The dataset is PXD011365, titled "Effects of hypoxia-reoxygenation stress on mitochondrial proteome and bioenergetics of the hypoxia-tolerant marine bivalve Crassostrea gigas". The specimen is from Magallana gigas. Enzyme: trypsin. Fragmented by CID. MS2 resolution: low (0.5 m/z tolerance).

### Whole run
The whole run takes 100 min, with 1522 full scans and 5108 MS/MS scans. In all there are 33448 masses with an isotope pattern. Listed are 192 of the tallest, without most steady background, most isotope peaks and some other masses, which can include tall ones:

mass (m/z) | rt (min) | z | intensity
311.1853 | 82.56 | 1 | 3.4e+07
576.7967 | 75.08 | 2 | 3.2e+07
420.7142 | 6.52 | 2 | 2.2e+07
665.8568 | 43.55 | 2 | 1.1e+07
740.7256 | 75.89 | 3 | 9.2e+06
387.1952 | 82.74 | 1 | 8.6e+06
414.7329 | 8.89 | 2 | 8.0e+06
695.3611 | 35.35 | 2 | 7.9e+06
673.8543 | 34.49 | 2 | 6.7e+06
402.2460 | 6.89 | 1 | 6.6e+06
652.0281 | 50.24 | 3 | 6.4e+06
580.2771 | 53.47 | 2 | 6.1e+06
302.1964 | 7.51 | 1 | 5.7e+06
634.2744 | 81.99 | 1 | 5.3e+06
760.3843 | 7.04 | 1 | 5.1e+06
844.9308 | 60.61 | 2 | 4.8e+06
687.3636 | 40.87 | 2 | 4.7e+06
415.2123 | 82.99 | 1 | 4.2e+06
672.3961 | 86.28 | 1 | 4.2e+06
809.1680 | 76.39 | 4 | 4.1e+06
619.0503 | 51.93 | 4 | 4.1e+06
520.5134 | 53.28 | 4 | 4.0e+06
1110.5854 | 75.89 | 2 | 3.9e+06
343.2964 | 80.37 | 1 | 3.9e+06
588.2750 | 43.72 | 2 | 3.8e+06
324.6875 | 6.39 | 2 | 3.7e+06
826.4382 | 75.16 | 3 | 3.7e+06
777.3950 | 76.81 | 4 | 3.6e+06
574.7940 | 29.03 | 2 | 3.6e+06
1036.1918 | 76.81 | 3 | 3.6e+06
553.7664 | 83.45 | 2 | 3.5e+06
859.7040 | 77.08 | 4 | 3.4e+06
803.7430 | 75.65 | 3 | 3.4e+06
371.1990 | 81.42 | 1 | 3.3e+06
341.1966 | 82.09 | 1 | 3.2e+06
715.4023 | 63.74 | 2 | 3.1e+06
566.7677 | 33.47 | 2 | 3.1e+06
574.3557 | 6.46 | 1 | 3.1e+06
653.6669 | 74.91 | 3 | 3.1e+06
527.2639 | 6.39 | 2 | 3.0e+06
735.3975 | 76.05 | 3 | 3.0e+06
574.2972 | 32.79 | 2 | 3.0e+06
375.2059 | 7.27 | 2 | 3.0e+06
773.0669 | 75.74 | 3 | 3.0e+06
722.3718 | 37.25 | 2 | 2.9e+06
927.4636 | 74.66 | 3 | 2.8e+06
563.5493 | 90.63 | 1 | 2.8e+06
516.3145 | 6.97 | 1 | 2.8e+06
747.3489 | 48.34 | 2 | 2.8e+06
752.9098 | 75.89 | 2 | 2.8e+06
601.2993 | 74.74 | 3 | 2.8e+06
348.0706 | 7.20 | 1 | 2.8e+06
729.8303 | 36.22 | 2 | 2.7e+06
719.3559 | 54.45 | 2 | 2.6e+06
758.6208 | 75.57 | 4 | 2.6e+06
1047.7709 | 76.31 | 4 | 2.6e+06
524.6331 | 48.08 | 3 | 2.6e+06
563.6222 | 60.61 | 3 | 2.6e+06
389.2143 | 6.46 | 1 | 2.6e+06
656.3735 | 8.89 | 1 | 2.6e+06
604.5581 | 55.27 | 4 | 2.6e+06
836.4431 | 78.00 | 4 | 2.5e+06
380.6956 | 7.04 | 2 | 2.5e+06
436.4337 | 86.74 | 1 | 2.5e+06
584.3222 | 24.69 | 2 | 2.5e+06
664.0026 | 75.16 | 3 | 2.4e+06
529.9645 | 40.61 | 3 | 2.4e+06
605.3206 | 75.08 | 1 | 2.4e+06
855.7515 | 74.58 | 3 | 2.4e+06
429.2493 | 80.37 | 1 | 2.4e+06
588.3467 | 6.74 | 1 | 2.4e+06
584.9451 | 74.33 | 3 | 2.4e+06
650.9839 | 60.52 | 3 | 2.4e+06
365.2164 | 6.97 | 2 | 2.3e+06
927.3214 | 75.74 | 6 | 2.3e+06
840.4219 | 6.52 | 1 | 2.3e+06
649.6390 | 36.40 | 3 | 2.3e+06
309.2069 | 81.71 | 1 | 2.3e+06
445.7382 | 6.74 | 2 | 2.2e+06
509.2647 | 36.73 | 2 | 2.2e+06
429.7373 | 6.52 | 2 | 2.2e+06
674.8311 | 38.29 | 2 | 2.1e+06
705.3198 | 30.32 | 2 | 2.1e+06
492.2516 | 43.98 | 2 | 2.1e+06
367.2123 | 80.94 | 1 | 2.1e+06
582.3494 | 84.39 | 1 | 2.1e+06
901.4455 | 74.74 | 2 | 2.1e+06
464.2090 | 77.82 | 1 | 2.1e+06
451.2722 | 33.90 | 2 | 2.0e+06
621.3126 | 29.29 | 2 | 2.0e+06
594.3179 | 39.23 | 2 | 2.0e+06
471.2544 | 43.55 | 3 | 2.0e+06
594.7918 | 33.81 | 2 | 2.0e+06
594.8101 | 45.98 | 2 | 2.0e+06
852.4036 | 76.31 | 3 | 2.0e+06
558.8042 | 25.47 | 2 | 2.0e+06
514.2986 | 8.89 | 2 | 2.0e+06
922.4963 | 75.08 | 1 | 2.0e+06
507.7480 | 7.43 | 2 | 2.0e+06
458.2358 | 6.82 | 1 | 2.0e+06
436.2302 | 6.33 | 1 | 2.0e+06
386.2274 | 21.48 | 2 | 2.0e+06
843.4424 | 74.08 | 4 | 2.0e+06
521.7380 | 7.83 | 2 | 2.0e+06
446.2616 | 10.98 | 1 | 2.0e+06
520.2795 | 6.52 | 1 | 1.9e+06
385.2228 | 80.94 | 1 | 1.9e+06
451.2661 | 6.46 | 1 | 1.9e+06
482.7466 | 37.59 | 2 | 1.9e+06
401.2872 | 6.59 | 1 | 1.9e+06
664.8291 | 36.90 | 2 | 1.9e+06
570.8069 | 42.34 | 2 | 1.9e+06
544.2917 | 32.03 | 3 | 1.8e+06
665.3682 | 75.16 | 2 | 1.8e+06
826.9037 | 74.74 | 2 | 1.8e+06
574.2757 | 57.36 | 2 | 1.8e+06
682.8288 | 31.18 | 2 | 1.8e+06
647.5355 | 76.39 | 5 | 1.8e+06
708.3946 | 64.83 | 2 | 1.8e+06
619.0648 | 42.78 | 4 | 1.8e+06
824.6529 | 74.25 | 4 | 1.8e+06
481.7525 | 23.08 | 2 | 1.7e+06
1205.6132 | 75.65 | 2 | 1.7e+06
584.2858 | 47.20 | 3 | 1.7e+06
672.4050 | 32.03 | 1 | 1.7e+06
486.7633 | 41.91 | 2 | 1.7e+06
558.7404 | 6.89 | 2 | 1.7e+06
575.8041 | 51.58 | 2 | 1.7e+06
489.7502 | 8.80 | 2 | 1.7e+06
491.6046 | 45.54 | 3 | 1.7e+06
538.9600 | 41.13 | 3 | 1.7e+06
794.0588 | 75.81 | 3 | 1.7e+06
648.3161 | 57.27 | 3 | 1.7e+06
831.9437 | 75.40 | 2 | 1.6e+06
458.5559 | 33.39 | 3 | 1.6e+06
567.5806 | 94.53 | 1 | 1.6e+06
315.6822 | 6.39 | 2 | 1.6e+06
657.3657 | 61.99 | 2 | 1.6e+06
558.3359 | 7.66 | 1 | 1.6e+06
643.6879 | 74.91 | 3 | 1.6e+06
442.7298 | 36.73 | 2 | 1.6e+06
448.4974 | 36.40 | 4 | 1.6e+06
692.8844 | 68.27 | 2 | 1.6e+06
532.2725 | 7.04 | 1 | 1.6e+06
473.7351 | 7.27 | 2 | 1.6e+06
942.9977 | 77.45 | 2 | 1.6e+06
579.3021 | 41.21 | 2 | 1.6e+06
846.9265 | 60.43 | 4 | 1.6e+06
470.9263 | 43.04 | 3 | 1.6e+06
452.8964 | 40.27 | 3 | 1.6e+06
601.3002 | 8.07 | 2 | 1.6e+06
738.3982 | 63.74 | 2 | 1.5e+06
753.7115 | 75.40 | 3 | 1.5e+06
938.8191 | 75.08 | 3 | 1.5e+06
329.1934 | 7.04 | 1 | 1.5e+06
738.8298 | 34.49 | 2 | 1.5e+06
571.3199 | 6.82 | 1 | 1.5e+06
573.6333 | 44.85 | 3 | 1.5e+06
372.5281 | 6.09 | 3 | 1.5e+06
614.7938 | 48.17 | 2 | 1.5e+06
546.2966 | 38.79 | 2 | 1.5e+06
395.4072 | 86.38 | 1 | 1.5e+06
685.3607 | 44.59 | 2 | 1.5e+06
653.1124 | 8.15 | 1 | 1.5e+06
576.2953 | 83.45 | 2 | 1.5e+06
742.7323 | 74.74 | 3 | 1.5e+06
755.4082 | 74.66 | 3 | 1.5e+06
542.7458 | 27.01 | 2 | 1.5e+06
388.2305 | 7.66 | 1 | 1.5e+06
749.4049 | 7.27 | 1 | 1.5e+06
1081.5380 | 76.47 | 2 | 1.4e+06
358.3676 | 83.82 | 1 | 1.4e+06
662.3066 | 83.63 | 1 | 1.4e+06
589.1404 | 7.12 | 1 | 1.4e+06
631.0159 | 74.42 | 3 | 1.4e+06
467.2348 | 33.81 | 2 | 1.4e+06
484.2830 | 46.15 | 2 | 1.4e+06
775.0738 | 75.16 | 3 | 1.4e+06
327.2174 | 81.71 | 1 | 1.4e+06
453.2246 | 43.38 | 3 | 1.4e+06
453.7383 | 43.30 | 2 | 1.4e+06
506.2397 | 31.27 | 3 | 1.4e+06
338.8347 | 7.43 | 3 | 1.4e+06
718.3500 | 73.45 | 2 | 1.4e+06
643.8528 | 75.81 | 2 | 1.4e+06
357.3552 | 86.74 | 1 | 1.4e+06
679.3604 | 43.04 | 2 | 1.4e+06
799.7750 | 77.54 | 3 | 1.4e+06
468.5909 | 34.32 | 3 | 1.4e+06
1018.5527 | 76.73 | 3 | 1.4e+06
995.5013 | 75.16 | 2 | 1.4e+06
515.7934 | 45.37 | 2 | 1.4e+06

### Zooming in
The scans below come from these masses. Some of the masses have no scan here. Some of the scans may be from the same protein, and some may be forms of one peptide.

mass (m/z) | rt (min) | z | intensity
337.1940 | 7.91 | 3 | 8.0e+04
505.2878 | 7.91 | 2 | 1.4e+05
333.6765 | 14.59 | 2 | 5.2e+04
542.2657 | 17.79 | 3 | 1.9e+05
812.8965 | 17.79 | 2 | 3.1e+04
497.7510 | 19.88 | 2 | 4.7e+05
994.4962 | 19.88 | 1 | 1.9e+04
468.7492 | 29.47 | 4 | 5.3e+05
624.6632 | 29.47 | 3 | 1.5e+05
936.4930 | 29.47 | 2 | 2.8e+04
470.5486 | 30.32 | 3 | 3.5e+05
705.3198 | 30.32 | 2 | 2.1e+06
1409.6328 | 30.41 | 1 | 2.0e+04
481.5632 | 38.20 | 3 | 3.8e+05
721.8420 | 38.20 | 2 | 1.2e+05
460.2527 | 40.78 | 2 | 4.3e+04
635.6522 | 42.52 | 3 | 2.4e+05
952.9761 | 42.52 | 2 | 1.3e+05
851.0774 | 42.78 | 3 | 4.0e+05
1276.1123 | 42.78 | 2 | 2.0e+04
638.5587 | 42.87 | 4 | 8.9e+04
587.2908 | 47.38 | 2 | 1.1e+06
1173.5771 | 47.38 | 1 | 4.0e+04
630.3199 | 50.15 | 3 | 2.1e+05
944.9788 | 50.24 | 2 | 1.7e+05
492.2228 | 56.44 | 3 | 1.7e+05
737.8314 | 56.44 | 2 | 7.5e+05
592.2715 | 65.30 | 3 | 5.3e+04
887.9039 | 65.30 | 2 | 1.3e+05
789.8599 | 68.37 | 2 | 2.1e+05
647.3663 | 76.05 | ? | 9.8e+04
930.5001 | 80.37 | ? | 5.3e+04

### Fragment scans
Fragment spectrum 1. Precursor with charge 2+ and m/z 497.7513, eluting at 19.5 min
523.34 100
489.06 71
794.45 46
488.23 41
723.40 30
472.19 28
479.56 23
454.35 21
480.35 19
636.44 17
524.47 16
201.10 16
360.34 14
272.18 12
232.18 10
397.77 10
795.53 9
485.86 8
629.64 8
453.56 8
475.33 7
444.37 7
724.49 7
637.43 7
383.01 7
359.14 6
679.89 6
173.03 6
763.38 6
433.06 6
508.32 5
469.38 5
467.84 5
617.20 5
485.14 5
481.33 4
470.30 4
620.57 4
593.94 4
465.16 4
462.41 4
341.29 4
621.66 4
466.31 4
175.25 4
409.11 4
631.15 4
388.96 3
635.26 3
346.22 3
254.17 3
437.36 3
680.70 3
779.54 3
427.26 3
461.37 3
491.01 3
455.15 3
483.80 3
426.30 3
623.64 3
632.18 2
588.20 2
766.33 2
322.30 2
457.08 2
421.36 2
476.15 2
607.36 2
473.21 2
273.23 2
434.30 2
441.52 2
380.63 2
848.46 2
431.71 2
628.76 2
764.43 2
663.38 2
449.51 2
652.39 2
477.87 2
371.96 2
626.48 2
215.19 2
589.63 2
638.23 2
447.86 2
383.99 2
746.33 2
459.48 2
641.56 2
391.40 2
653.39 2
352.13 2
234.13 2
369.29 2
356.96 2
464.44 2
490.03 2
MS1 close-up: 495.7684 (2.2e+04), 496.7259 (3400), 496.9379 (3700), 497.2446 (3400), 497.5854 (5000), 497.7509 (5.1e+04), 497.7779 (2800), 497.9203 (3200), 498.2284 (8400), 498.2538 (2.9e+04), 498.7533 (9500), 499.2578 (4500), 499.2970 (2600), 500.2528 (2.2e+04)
What each peak is: y1 at 175.25; y2 at 232.18; y3 at 360.34; y4 at 523.34; y5 at 636.44; y6 at 723.40; y7 at 794.45; y7++ at 397.77; b2 at 201.10; b3 at 272.18; b4 at 359.14; b5 at 472.19; b6 at 635.26; b7 at 763.38; b3-H2O at 254.17; b5-H2O at 454.35; a2 at 173.03; a6 at 607.36; precursor-H2O++ at 489.06; b5-H2O isotope at 455.15; b5 isotope at 473.21; y4 isotope at 524.47; y5 isotope at 637.43; y6 isotope at 724.49; b7 isotope at 764.43; y7 isotope at 795.53
Suggested sequence: AEASIYQGR
How sure: very strong, 99%
Source protein: Fibropellin-1 (A0A8W8JHD7, Magallana gigas)

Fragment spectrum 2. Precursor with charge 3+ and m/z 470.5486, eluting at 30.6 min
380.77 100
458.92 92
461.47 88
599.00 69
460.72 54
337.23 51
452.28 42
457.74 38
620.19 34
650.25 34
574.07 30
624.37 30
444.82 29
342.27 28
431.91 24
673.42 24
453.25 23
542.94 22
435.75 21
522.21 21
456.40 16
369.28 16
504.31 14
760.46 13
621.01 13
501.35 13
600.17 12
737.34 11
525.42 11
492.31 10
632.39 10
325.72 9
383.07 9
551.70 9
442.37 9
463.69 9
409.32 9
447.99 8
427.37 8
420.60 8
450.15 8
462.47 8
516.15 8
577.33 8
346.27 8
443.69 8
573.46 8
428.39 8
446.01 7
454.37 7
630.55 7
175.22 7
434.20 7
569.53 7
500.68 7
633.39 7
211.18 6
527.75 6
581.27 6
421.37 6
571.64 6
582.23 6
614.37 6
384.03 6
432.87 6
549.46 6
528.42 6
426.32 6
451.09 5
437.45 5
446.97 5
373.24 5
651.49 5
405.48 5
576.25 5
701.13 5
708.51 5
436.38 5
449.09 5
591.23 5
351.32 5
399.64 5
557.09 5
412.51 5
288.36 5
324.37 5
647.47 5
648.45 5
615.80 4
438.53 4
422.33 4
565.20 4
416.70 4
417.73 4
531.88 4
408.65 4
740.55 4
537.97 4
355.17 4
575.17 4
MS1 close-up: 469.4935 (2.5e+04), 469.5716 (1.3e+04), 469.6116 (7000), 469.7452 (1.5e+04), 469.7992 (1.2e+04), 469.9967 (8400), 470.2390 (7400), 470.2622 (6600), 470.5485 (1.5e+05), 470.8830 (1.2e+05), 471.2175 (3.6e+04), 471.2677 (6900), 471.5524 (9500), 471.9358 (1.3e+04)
What each peak is: y1 at 175.22; y3 at 346.27; y4 at 461.47; y5 at 576.25; y6 at 673.42; y6++ at 337.23; y7 at 760.46; y7++ at 380.77; y8++ at 444.82; y9++ at 501.35; y10++ at 551.70; b4 at 409.32; b5 at 522.21; b6 at 650.25; b6++ at 325.72; b7 at 737.34; b7++ at 369.28; b5-H2O at 504.31; b6-H2O at 632.39; y4 isotope at 462.47
Suggested sequence: SGYTIQSPDDGNR
How sure: very strong, 99%
Source protein: Fibropellin-1 (A0A8W8JHD7, Magallana gigas)

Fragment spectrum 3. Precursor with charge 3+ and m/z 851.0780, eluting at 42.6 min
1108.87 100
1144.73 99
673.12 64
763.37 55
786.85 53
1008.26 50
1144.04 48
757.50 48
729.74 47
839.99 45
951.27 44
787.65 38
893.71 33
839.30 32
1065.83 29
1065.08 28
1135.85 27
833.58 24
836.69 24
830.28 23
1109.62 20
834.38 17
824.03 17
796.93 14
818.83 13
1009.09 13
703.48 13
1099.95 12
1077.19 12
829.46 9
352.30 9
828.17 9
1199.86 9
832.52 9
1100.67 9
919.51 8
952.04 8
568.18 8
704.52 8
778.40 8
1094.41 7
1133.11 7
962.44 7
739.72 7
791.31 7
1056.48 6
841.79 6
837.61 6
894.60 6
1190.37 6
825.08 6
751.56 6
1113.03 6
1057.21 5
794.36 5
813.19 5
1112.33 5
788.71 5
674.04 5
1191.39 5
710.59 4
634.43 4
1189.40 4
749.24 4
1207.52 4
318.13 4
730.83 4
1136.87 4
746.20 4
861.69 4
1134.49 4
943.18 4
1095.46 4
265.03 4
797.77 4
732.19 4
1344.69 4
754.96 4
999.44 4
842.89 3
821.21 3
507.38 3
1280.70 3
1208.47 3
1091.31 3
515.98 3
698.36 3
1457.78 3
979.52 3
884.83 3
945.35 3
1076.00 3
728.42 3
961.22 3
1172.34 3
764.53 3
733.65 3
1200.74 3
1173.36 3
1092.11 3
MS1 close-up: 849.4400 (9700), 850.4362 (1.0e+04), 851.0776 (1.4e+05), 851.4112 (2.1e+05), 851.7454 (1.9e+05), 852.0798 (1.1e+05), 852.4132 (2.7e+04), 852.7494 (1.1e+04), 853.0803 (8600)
What each peak is: y4 at 507.38; y6 at 703.48; y6++ at 352.30; y7 at 832.52; y8 at 919.51; y10 at 1134.49; y12 at 1344.69; y12++ at 673.12; y13 at 1457.78; y13++ at 729.74; y14++ at 786.85; y15++ at 836.69; y16++ at 893.71; y17++ at 951.27; y18++ at 1008.26; y19++ at 1065.08; y20++ at 1108.87; y21++ at 1144.04; y21+++ at 763.37; y22+++ at 796.93; b2 at 265.03; b9 at 979.52; b10 at 1094.41; b11 at 1207.52; b3-H2O at 318.13; b7-NH3 at 749.24; y20-H2O++ or y20-NH3++ at 1099.95; y6 isotope at 704.52; b10 isotope at 1095.46; b11 isotope at 1208.47
Suggested sequence: YTASNNDNVDLPLSQSEPVM(ox)GKR
How sure: very strong, 99%
Source protein: Fibropellin-1 (A0A8W8JHD7, Magallana gigas)

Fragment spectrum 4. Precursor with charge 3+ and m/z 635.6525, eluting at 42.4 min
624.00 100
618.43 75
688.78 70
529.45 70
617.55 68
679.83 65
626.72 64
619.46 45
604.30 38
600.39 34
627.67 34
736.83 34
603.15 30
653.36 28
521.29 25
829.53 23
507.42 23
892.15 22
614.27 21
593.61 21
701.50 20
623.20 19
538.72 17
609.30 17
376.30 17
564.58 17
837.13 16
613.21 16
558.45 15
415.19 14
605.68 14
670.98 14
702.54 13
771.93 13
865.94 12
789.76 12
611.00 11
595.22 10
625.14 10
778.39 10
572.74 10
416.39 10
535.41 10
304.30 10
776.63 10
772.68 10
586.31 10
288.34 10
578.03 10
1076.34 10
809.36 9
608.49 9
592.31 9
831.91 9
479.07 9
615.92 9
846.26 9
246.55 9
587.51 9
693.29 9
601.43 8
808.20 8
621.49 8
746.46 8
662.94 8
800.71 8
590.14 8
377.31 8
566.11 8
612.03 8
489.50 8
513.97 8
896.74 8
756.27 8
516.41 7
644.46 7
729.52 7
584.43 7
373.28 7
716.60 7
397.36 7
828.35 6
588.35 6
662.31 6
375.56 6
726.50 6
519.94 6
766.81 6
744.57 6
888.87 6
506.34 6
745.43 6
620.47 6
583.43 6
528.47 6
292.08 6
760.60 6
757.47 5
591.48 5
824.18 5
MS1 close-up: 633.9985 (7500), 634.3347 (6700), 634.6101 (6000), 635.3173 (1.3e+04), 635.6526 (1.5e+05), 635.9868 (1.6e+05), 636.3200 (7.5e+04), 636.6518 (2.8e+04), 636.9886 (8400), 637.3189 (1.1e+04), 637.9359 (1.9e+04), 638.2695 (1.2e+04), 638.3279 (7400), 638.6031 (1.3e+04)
What each peak is: y2 at 288.34; y4 at 529.45; y5 at 600.39; y6 at 701.50; y7 at 829.53; y9++ at 507.42; y10++ at 564.58; y15++ at 846.26; b7 at 778.39; b10++ at 538.72; b12++ at 653.36; b13++ at 688.78; b15++ at 809.36; b16++ at 865.94; y5-NH3 at 583.43; b12-H2O++ at 644.46; b13-H2O++ at 679.83; y5 isotope at 601.43
Suggested sequence: LTEASEM(ox)NPSQTALQLR
How sure: very strong, 99%
Source protein: Fibropellin-1 (A0A8W8JHD7, Magallana gigas)

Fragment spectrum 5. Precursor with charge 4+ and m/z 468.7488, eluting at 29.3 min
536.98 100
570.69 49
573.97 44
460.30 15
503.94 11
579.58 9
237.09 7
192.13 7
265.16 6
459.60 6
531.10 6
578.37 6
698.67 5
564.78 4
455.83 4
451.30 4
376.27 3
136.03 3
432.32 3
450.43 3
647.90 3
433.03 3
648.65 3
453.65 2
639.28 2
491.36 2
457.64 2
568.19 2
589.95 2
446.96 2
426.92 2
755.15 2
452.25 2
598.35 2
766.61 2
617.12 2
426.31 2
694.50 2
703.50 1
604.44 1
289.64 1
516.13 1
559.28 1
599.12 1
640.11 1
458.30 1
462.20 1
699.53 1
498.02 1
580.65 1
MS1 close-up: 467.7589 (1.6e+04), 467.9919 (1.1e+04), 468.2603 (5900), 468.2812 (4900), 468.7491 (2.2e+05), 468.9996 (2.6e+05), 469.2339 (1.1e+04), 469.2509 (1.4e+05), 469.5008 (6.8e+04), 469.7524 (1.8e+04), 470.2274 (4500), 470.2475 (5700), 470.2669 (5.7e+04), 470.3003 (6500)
What each peak is: y3 at 376.27; y4 at 491.36; y10++ at 579.58; y12++ at 698.67; y13+++ at 503.94; y14+++ at 536.98; y15+++ at 570.69; b2 at 265.16; a2 at 237.09
Suggested sequence: YTVITHNRPIVSDNSR
How sure: very strong, 99%
Source protein: a variant or close relative of Fibropellin-1 (A0A8W8JHD7, Magallana gigas)

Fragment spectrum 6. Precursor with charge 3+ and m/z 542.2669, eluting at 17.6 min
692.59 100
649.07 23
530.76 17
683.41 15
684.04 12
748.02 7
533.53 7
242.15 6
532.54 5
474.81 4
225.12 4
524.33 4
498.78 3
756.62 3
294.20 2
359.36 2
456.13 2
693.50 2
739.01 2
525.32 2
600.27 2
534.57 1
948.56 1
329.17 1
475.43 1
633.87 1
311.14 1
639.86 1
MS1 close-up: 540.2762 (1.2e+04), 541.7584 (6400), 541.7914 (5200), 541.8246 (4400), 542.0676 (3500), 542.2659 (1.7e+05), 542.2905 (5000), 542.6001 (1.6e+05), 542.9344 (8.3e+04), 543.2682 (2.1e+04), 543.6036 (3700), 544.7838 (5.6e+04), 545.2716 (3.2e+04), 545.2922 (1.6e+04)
What each peak is: y3 at 359.36; y8 at 948.56; y8++ at 474.81; y11++ at 649.07; y12++ at 692.59; b2 at 242.15; y12-H2O++ at 683.41; b2-NH3 at 225.12
Suggested sequence: IQSPNHPSNYQPSR
How sure: strong, 90%
Source protein: a variant or close relative of Fibropellin-1 (A0A8W8JHD7, Magallana gigas)

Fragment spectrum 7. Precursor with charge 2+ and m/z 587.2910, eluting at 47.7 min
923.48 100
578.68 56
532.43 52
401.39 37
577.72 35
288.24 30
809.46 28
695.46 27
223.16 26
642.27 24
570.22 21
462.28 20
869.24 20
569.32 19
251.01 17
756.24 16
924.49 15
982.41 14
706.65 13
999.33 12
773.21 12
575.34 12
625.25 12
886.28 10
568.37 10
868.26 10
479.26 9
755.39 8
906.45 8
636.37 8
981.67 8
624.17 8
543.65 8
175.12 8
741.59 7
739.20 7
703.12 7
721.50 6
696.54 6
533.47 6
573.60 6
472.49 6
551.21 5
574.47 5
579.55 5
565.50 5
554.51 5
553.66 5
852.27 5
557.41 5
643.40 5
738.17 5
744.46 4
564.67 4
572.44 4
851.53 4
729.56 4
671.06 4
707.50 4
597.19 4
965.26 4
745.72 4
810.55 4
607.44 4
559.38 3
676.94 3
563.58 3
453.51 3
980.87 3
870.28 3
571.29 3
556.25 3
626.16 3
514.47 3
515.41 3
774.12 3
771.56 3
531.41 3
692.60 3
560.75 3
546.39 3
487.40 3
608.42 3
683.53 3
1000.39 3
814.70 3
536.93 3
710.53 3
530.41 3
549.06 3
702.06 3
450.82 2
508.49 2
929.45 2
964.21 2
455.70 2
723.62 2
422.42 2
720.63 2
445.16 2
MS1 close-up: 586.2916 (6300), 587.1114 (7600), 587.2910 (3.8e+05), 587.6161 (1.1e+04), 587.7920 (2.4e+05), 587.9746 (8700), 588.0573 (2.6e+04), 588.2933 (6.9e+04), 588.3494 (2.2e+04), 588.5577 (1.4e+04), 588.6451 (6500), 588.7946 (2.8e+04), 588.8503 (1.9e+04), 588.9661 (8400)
What each peak is: y1 at 175.12; y2 at 288.24; y3 at 401.39; y4 at 532.43; y5 at 695.46; y6 at 809.46; y7 at 923.48; b2 at 251.01; b4 at 479.26; b5 at 642.27; b6 at 773.21; b7 at 886.28; b8 at 999.33; b5-H2O at 624.17; b5-NH3 at 625.25; b6-H2O at 755.39; b6-NH3 at 756.24; b7-H2O at 868.26; b7-NH3 at 869.24; b8-NH3 at 982.41; a2 at 223.16; y7++ or b4-NH3 at 462.28; precursor-H2O++ at 578.68; y4 isotope at 533.47; b5-NH3 isotope at 626.16; b5 isotope at 643.40; y5 isotope at 696.54; b6 isotope at 774.12; y6 isotope at 810.55; b7-NH3 isotope at 870.28; y7 isotope at 924.49; b8 isotope at 1000.39
Suggested sequence: SYNNYMIIR
How sure: very strong, 99%
Source protein: Fibropellin-1 (A0A8W8JHD7, Magallana gigas)

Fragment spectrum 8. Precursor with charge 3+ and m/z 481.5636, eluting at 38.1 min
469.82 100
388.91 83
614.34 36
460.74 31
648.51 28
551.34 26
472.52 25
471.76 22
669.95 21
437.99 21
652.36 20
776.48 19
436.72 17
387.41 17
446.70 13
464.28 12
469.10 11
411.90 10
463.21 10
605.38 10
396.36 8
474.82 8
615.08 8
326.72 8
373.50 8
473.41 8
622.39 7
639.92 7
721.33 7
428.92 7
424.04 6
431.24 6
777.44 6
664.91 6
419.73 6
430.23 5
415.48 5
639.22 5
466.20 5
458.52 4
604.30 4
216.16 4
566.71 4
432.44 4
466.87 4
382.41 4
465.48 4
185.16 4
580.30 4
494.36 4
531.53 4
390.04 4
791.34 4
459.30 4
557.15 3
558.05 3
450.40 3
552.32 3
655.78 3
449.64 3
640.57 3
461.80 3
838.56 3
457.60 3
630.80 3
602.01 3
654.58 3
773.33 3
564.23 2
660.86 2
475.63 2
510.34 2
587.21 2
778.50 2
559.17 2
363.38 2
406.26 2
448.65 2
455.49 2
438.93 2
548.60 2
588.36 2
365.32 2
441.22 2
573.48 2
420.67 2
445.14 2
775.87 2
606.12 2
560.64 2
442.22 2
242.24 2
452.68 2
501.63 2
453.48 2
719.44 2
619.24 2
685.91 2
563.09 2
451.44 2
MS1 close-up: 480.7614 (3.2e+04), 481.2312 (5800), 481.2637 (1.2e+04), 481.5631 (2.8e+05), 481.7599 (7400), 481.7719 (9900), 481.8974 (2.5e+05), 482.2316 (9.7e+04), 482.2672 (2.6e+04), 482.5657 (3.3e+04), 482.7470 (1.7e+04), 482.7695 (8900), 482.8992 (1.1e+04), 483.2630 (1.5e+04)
What each peak is: y3 at 363.38; y4 at 494.36; y5 at 551.34; y6 at 652.36; y6++ at 326.72; y7 at 838.56; y10++ at 614.34; b2 at 216.16; b5 at 605.38; b6 at 791.34; b6++ at 396.36; b7++ at 446.70; b6-H2O++ at 387.41; y5 isotope at 552.32
Suggested sequence: NTNKFWTGMSEK
How sure: very strong, 99%
Source protein: a variant or close relative of Fibropellin-1 (A0A8W8JHD7, Magallana gigas)

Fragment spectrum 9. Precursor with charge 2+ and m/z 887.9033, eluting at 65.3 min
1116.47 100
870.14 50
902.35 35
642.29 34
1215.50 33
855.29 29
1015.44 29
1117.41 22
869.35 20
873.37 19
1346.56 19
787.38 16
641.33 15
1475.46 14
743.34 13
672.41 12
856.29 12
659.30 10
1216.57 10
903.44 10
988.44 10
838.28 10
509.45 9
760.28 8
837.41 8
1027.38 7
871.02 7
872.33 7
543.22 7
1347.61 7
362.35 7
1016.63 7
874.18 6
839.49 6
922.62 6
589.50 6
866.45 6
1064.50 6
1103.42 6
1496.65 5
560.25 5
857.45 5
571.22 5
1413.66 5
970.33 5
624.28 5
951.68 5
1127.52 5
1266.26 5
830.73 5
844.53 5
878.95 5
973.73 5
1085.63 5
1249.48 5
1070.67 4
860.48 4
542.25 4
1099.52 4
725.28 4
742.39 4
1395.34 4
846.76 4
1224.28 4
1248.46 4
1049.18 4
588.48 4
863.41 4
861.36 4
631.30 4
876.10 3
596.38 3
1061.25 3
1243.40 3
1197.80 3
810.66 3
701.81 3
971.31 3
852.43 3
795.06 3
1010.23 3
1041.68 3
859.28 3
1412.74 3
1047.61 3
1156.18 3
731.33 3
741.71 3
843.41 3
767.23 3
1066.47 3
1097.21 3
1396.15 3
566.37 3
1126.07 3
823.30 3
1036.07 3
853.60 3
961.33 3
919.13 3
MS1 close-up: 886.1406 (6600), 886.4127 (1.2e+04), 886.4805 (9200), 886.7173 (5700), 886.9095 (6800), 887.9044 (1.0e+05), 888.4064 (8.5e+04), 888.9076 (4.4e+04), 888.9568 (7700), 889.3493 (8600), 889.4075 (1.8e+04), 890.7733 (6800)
What each peak is: y5 at 672.41; y6 at 787.38; y7 at 902.35; y8 at 1015.44; y9 at 1116.47; y10 at 1215.50; y11 at 1346.56; y12 at 1475.46; b6 at 560.25; b7 at 659.30; b8 at 760.28; b9 at 873.37; b10 at 988.44; b11 at 1103.42; b13 at 1413.66; y9-NH3 at 1099.52; b6-H2O at 542.25; b6-NH3 at 543.22; b7-H2O at 641.33; b7-NH3 at 642.29; b8-NH3 at 743.34; b9-H2O at 855.29; b10-H2O at 970.33; b12-H2O at 1248.46; b12-NH3 at 1249.48; b14-H2O at 1496.65; a7 at 631.30; b9-H2O isotope at 856.29; b9 isotope at 874.18; y7 isotope at 903.44; y8 isotope at 1016.63; y9 isotope at 1117.41; y10 isotope at 1216.57; y11 isotope at 1347.61
Suggested sequence: GNGAEMVTIDDYFTNK
How sure: very strong, 99%
Source protein: Fibropellin-1 (A0A8W8JHD7, Magallana gigas)

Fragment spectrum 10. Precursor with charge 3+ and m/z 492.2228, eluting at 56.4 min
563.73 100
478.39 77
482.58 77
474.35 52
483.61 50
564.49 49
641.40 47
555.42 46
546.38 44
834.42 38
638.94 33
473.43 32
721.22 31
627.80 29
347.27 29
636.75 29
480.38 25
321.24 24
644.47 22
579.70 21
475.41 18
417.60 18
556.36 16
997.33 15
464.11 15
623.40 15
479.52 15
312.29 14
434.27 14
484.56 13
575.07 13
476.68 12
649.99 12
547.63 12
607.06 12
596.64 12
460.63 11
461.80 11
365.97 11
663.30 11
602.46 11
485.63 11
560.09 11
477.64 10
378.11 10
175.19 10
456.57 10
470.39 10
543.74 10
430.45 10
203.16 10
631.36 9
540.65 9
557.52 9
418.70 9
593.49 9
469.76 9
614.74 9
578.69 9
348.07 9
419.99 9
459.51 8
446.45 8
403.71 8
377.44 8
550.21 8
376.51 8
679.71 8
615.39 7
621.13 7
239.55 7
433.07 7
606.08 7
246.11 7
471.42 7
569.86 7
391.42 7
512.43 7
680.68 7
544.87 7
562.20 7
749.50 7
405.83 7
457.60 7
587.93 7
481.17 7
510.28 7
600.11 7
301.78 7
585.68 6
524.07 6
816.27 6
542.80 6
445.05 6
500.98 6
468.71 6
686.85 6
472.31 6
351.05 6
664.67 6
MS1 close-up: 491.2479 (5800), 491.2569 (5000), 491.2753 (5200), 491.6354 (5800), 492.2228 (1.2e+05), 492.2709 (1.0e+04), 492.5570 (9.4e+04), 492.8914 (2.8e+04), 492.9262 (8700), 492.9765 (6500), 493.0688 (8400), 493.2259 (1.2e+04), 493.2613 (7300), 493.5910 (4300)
What each peak is: y1 at 175.19; y2 at 246.11; y3 at 347.27; y4 at 478.39; y5 at 641.40; y6++ at 378.11; y9++ at 555.42; y10++ at 636.75; b2 at 203.16; b6 at 721.22; b7 at 834.42; b8 at 997.33; b10++ at 615.39; y5-H2O at 623.40; y4 isotope at 479.52
Suggested sequence: DSYPEELYMTAR
How sure: very strong, 99%
Source protein: Fibropellin-1 (A0A8W8JHD7, Magallana gigas)

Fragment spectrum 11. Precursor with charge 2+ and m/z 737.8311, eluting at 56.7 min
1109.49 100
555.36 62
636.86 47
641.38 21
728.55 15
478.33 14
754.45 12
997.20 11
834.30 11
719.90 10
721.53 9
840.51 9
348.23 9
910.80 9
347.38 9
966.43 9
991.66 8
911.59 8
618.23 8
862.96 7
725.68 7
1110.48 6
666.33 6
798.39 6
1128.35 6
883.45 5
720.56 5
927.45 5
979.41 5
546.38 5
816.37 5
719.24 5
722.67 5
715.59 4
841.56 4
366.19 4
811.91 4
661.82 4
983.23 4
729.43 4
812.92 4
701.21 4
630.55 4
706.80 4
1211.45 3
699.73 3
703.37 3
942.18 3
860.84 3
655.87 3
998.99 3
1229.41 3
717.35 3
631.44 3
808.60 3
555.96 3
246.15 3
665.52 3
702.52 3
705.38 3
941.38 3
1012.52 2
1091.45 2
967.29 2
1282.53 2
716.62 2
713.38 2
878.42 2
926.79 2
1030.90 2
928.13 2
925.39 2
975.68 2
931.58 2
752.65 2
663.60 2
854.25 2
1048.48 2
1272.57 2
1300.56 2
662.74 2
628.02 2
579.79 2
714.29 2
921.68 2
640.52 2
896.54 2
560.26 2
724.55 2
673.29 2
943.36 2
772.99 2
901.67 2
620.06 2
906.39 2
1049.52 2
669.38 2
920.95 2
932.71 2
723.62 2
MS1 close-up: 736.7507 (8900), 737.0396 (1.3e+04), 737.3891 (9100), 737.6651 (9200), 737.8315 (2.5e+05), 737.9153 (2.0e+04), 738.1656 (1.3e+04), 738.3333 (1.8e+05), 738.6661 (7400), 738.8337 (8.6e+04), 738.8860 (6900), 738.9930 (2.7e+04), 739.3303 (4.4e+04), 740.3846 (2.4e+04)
Same neutral mass as scan 10, at another charge and at about the same time. The peaks in common include scan 10's b7, b8, y2, y3, y4, y5, y9++ and y10++.
What each peak is: y2 at 246.15; y3 at 347.38; y4 at 478.33; y5 at 641.38; y6 at 754.45; y7 at 883.45; y8 at 1012.52; y9 at 1109.49; y9++ at 555.36; y10++ at 636.86; b3 at 366.19; b6 at 721.53; b7 at 834.30; b8 at 997.20; b10 at 1229.41; b3-H2O at 348.23; b6-H2O at 703.37; b7-H2O at 816.37; b8-H2O at 979.41; b10-H2O at 1211.45; b11-H2O at 1282.53; precursor-H2O++ at 728.55; b6 isotope at 722.67
Suggested sequence: DSYPEELYMTAR
How sure: very strong, 99%
Source protein: Fibropellin-1 (A0A8W8JHD7, Magallana gigas)

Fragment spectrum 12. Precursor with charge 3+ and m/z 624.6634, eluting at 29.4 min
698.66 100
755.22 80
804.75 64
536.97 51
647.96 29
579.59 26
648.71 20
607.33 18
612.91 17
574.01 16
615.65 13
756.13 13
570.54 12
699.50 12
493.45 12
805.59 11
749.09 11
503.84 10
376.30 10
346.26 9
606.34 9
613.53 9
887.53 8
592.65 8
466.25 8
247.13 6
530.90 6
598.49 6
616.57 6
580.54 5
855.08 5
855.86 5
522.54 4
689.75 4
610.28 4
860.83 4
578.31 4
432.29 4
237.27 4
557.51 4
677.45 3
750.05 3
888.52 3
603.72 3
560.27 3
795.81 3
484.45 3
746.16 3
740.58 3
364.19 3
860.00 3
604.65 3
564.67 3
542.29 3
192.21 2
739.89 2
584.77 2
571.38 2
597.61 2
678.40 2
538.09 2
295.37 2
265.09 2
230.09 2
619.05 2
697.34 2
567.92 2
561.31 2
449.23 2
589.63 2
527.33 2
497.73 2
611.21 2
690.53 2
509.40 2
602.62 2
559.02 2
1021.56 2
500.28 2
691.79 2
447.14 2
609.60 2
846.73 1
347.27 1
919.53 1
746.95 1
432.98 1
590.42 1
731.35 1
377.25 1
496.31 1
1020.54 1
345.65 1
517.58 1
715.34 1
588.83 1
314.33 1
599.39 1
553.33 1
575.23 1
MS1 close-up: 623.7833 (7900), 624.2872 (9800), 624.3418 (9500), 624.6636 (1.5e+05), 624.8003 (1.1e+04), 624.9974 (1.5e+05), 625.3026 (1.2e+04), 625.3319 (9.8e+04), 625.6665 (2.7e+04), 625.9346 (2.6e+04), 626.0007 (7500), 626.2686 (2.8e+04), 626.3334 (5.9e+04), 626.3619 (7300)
The same neutral mass as scan 5, at another charge and at about the same time. Shared peaks include scan 5's b2, y3, y10++, y12++, y13+++ and y14+++.
What each peak is: y3 at 376.30; y6 at 677.45; y8 at 887.53; y10++ at 579.59; y12++ at 698.66; y13++ at 755.22; y13+++ at 503.84; y14++ at 804.75; y14+++ at 536.97; y15++ at 855.08; b2 at 265.09; b3 at 364.19; b8++ at 493.45; b10++ at 598.49; b13++ at 749.09; b2-H2O at 247.13; b3-H2O at 346.26; b6-H2O at 697.34; y15+++ or y10-H2O++ at 570.54; y11++ or b11++ at 647.96; y3 isotope at 377.25; y8 isotope at 888.52
Suggested sequence: YTVITHNRPIVSDNSR
How sure: very strong, 99%
Source protein: a variant or close relative of Fibropellin-1 (A0A8W8JHD7, Magallana gigas)

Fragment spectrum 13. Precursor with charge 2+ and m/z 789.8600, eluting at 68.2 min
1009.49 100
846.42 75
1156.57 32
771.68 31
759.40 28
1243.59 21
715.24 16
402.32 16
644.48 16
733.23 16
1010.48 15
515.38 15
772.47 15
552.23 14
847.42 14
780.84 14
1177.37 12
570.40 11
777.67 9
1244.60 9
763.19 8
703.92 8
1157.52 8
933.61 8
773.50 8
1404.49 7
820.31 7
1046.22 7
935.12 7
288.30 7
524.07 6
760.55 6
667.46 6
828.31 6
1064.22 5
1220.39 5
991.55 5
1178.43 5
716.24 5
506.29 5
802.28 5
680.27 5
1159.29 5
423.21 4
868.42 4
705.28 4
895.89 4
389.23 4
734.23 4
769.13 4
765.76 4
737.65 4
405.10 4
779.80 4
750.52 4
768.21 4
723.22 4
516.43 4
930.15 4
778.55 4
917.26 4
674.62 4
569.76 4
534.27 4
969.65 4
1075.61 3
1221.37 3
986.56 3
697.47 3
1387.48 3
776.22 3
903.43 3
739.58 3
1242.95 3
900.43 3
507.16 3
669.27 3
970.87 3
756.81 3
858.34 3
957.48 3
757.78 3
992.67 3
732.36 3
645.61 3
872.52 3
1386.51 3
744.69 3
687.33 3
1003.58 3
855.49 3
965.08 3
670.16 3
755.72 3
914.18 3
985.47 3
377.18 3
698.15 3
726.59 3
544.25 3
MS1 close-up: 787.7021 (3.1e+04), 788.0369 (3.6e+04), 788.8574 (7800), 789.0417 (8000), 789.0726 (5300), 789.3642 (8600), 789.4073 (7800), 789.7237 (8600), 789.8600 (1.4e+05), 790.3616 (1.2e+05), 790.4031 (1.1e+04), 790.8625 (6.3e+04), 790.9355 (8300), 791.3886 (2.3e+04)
What each peak is: y2 at 288.30; y3 at 402.32; y4 at 515.38; y5 at 644.48; y6 at 759.40; y7 at 846.42; y8 at 1009.49; y9 at 1156.57; y10 at 1243.59; y11++ at 703.92; b4 at 423.21; b6 at 733.23; b7 at 820.31; b10 at 1177.37; y8-H2O at 991.55; b4-H2O at 405.10; b5-H2O at 552.23; b6-H2O at 715.24; b7-H2O at 802.28; b8-H2O at 917.26; b12-H2O at 1386.51; b12-NH3 at 1387.48; a6 at 705.28; precursor-H2O++ at 780.84; y4 isotope at 516.43; y5 isotope at 645.61; b6 isotope at 734.23; y6 isotope at 760.55; y7 isotope at 847.42; y8-H2O isotope at 992.67; y8 isotope at 1010.48; y9 isotope at 1157.52; b10 isotope at 1178.43; y10 isotope at 1244.60
Suggested sequence: N(deam)GYSFYSDELNLR
How sure: very strong, 99%
Source protein: Fibropellin-1 (A0A8W8JHD7, Magallana gigas)

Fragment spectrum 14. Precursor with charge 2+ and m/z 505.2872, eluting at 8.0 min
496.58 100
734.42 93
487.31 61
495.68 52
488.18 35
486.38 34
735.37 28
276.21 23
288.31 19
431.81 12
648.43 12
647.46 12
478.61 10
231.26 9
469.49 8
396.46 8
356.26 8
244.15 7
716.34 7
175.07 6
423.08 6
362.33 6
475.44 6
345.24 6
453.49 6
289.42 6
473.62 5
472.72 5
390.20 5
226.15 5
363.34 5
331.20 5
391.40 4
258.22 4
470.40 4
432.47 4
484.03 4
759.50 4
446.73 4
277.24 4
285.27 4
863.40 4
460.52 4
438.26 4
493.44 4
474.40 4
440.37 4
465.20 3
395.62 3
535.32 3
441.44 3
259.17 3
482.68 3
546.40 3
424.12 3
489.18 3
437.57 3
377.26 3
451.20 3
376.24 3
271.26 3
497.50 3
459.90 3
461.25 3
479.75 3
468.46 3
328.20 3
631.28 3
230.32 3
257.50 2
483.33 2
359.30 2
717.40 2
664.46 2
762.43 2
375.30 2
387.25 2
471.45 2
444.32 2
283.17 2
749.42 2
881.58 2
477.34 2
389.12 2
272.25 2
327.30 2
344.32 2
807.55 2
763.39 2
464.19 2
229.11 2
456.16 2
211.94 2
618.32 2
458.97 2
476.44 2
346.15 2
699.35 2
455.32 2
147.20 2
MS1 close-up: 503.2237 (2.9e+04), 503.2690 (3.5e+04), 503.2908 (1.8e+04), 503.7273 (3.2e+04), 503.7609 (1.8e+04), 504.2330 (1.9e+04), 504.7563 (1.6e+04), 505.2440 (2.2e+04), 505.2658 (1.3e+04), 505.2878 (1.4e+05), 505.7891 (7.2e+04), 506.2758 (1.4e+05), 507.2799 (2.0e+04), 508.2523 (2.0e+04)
What each peak is: y1 at 147.20; y3 at 362.33; y4 at 475.44; y5 at 546.40; y6 at 647.46; y7 at 734.42; y8++ at 431.81; b2 at 276.21; b5 at 535.32; b6 at 648.43; b7 at 749.42; y2-NH3 at 244.15; b2-H2O at 258.22; precursor-H2O++ at 496.58; y4 isotope at 476.44; y7 isotope at 735.37
Suggested sequence: FKSTAITNK
How sure: very strong, 99%
Source protein: Fibropellin-1 (A0A8W8JHD7, Magallana gigas)

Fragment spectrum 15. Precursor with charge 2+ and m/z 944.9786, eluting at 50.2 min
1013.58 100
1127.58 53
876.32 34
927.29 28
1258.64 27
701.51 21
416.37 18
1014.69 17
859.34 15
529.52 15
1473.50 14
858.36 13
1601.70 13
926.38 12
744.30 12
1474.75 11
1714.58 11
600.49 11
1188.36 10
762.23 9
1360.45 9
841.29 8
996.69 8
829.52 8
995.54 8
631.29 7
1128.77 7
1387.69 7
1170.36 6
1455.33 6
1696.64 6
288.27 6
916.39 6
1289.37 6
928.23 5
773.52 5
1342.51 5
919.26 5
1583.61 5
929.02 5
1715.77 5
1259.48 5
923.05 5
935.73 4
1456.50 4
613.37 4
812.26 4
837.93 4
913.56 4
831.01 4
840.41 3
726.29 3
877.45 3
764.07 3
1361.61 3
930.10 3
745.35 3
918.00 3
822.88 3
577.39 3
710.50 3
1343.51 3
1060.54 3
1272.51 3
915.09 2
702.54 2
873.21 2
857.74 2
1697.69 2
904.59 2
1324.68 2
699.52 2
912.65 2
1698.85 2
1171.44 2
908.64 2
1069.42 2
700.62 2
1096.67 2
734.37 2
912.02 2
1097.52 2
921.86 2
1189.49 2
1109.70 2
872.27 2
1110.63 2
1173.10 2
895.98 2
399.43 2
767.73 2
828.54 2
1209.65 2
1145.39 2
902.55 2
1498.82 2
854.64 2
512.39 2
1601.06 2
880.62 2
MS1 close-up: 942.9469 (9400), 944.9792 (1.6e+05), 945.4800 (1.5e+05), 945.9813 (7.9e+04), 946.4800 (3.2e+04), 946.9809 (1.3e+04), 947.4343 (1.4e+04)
Compared with scan 4, this peptide measures about 15.99 Da lighter. Recurring here: scan 4's y2, y4, y5, y6 and y7. Shifted by that mass, divided by the ion's charge: that scan's b7 to 762.23, y15++ to 837.93.
What each peak is: y2 at 288.27; y3 at 416.37; y4 at 529.52; y5 at 600.49; y6 at 701.51; y7 at 829.52; y8 at 916.39; y9 at 1013.58; y10 at 1127.58; y11 at 1258.64; y12 at 1387.69; y13 at 1474.75; y14++ at 773.52; y15++ at 837.93; b6 at 631.29; b7 at 762.23; b8 at 876.32; b10 at 1060.54; b11 at 1188.36; b12 at 1289.37; b13 at 1360.45; b14 at 1473.50; b15 at 1601.70; b16 at 1714.58; y9-H2O at 995.54; b6-H2O at 613.37; b7-H2O at 744.30; b8-H2O at 858.36; b8-NH3 at 859.34; b11-H2O at 1170.36; b12-NH3 at 1272.51; b13-H2O at 1342.51; b15-H2O at 1583.61; y6 isotope at 702.54; b7-H2O isotope at 745.35; b8 isotope at 877.45; y9 isotope at 1014.69; y10 isotope at 1128.77; b11 isotope at 1189.49; y11 isotope at 1259.48; b13 isotope at 1361.61; b16 isotope at 1715.77
Suggested sequence: LTEASEMNPSQTALQLR
How sure: very strong, 99%
Source protein: Fibropellin-1 (A0A8W8JHD7, Magallana gigas)

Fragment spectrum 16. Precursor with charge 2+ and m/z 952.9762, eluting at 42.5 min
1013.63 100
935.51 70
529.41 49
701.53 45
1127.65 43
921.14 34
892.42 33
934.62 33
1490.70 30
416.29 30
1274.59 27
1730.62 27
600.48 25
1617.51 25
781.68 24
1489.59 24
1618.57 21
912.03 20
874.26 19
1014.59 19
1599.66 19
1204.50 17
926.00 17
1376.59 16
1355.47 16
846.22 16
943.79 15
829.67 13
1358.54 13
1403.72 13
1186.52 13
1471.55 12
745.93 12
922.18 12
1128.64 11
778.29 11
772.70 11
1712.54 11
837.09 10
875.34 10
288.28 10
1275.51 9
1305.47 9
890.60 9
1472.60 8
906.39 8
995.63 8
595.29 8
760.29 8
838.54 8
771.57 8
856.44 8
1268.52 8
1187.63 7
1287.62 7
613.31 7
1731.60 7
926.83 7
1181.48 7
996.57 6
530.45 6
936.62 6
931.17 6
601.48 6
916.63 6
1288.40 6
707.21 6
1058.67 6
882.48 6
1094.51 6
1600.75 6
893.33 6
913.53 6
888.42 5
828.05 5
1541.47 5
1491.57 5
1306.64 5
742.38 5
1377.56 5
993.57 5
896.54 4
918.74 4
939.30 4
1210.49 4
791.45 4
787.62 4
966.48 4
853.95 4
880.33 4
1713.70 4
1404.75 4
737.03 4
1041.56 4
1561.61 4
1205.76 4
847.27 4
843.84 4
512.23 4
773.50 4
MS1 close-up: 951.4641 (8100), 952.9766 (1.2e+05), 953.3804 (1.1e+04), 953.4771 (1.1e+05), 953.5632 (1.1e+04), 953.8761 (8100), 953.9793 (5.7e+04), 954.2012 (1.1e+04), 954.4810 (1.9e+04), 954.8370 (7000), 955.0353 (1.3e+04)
Same neutral mass as scan 4, in a different charge state and at about the same time. The peaks in common include that scan's b7, y2, y4, y5, y6, y7 and y15++.
What each peak is: y2 at 288.28; y3 at 416.29; y4 at 529.41; y5 at 600.48; y6 at 701.53; y7 at 829.67; y8 at 916.63; y9 at 1013.63; y10 at 1127.65; y11 at 1274.59; y12 at 1403.72; y13 at 1490.70; y13++ at 745.93; y14++ at 781.68; y15++ at 846.22; y16++ at 896.54; b7 at 778.29; b8 at 892.42; b11 at 1204.50; b12 at 1305.47; b13 at 1376.59; b14 at 1489.59; y9-H2O at 995.63; y15-H2O++ at 837.09; b6-H2O at 613.31; b7-H2O at 760.29; b11-H2O at 1186.52; b12-H2O at 1287.62; b13-H2O at 1358.54; b15-H2O at 1599.66; precursor-H2O++ at 943.79; y4 isotope at 530.45; y5 isotope at 601.48; b8 isotope at 893.33; y9 isotope at 1014.59; y10 isotope at 1128.64; y11 isotope at 1275.51; b12 isotope at 1306.64; b13 isotope at 1377.56; y12 isotope at 1404.75; y13 isotope at 1491.57
Suggested sequence: LTEASEM(ox)NPSQTALQLR
How sure: very strong, 99%
Source protein: Fibropellin-1 (A0A8W8JHD7, Magallana gigas)

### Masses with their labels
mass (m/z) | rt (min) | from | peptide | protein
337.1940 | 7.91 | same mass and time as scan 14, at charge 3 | FKSTAITNK | Fibropellin-1 (A0A8W8JHD7)
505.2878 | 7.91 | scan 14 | FKSTAITNK | Fibropellin-1 (A0A8W8JHD7)
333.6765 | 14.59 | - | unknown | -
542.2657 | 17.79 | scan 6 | IQSPNHPSNYQPSR | a variant or close relative of Fibropellin-1 (A0A8W8JHD7)
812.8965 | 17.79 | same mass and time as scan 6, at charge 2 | IQSPNHPSNYQPSR | a variant or close relative of Fibropellin-1 (A0A8W8JHD7)
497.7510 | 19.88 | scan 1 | AEASIYQGR | Fibropellin-1 (A0A8W8JHD7)
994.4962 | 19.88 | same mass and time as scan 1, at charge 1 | AEASIYQGR | Fibropellin-1 (A0A8W8JHD7)
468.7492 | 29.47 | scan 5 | YTVITHNRPIVSDNSR | a variant or close relative of Fibropellin-1 (A0A8W8JHD7)
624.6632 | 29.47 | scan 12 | YTVITHNRPIVSDNSR | a variant or close relative of Fibropellin-1 (A0A8W8JHD7)
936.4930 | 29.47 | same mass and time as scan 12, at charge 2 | YTVITHNRPIVSDNSR | a variant or close relative of Fibropellin-1 (A0A8W8JHD7)
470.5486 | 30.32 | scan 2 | SGYTIQSPDDGNR | Fibropellin-1 (A0A8W8JHD7)
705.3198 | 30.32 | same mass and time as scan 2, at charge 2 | SGYTIQSPDDGNR | Fibropellin-1 (A0A8W8JHD7)
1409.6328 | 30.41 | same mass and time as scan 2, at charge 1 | SGYTIQSPDDGNR | Fibropellin-1 (A0A8W8JHD7)
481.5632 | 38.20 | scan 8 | NTNKFWTGMSEK | a variant or close relative of Fibropellin-1 (A0A8W8JHD7)
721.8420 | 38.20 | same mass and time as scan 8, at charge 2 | NTNKFWTGMSEK | a variant or close relative of Fibropellin-1 (A0A8W8JHD7)
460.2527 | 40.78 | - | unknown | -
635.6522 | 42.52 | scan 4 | LTEASEM(ox)NPSQTALQLR | Fibropellin-1 (A0A8W8JHD7)
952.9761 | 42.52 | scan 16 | LTEASEM(ox)NPSQTALQLR | Fibropellin-1 (A0A8W8JHD7)
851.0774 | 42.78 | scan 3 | YTASNNDNVDLPLSQSEPVM(ox)GKR | Fibropellin-1 (A0A8W8JHD7)
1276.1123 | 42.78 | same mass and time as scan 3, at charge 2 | YTASNNDNVDLPLSQSEPVM(ox)GKR | Fibropellin-1 (A0A8W8JHD7)
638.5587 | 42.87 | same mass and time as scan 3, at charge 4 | YTASNNDNVDLPLSQSEPVM(ox)GKR | Fibropellin-1 (A0A8W8JHD7)
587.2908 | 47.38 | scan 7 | SYNNYMIIR | Fibropellin-1 (A0A8W8JHD7)
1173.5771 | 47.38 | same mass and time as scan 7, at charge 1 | SYNNYMIIR | Fibropellin-1 (A0A8W8JHD7)
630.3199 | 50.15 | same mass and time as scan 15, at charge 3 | LTEASEMNPSQTALQLR | Fibropellin-1 (A0A8W8JHD7)
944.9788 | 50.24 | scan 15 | LTEASEMNPSQTALQLR | Fibropellin-1 (A0A8W8JHD7)
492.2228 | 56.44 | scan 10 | DSYPEELYMTAR | Fibropellin-1 (A0A8W8JHD7)
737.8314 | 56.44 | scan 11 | DSYPEELYMTAR | Fibropellin-1 (A0A8W8JHD7)
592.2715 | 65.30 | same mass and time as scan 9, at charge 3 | GNGAEMVTIDDYFTNK | Fibropellin-1 (A0A8W8JHD7)
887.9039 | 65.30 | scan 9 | GNGAEMVTIDDYFTNK | Fibropellin-1 (A0A8W8JHD7)
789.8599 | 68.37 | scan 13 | N(deam)GYSFYSDELNLR | Fibropellin-1 (A0A8W8JHD7)
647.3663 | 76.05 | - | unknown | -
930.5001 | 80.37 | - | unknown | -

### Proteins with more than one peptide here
- Scans 1, 2, 3, 4, 5, 6, 7, 8, 9, 10, 11, 12, 13, 14, 15 and 16: 12 peptides of Fibropellin-1 (A0A8W8JHD7, Magallana gigas) or of its close relatives.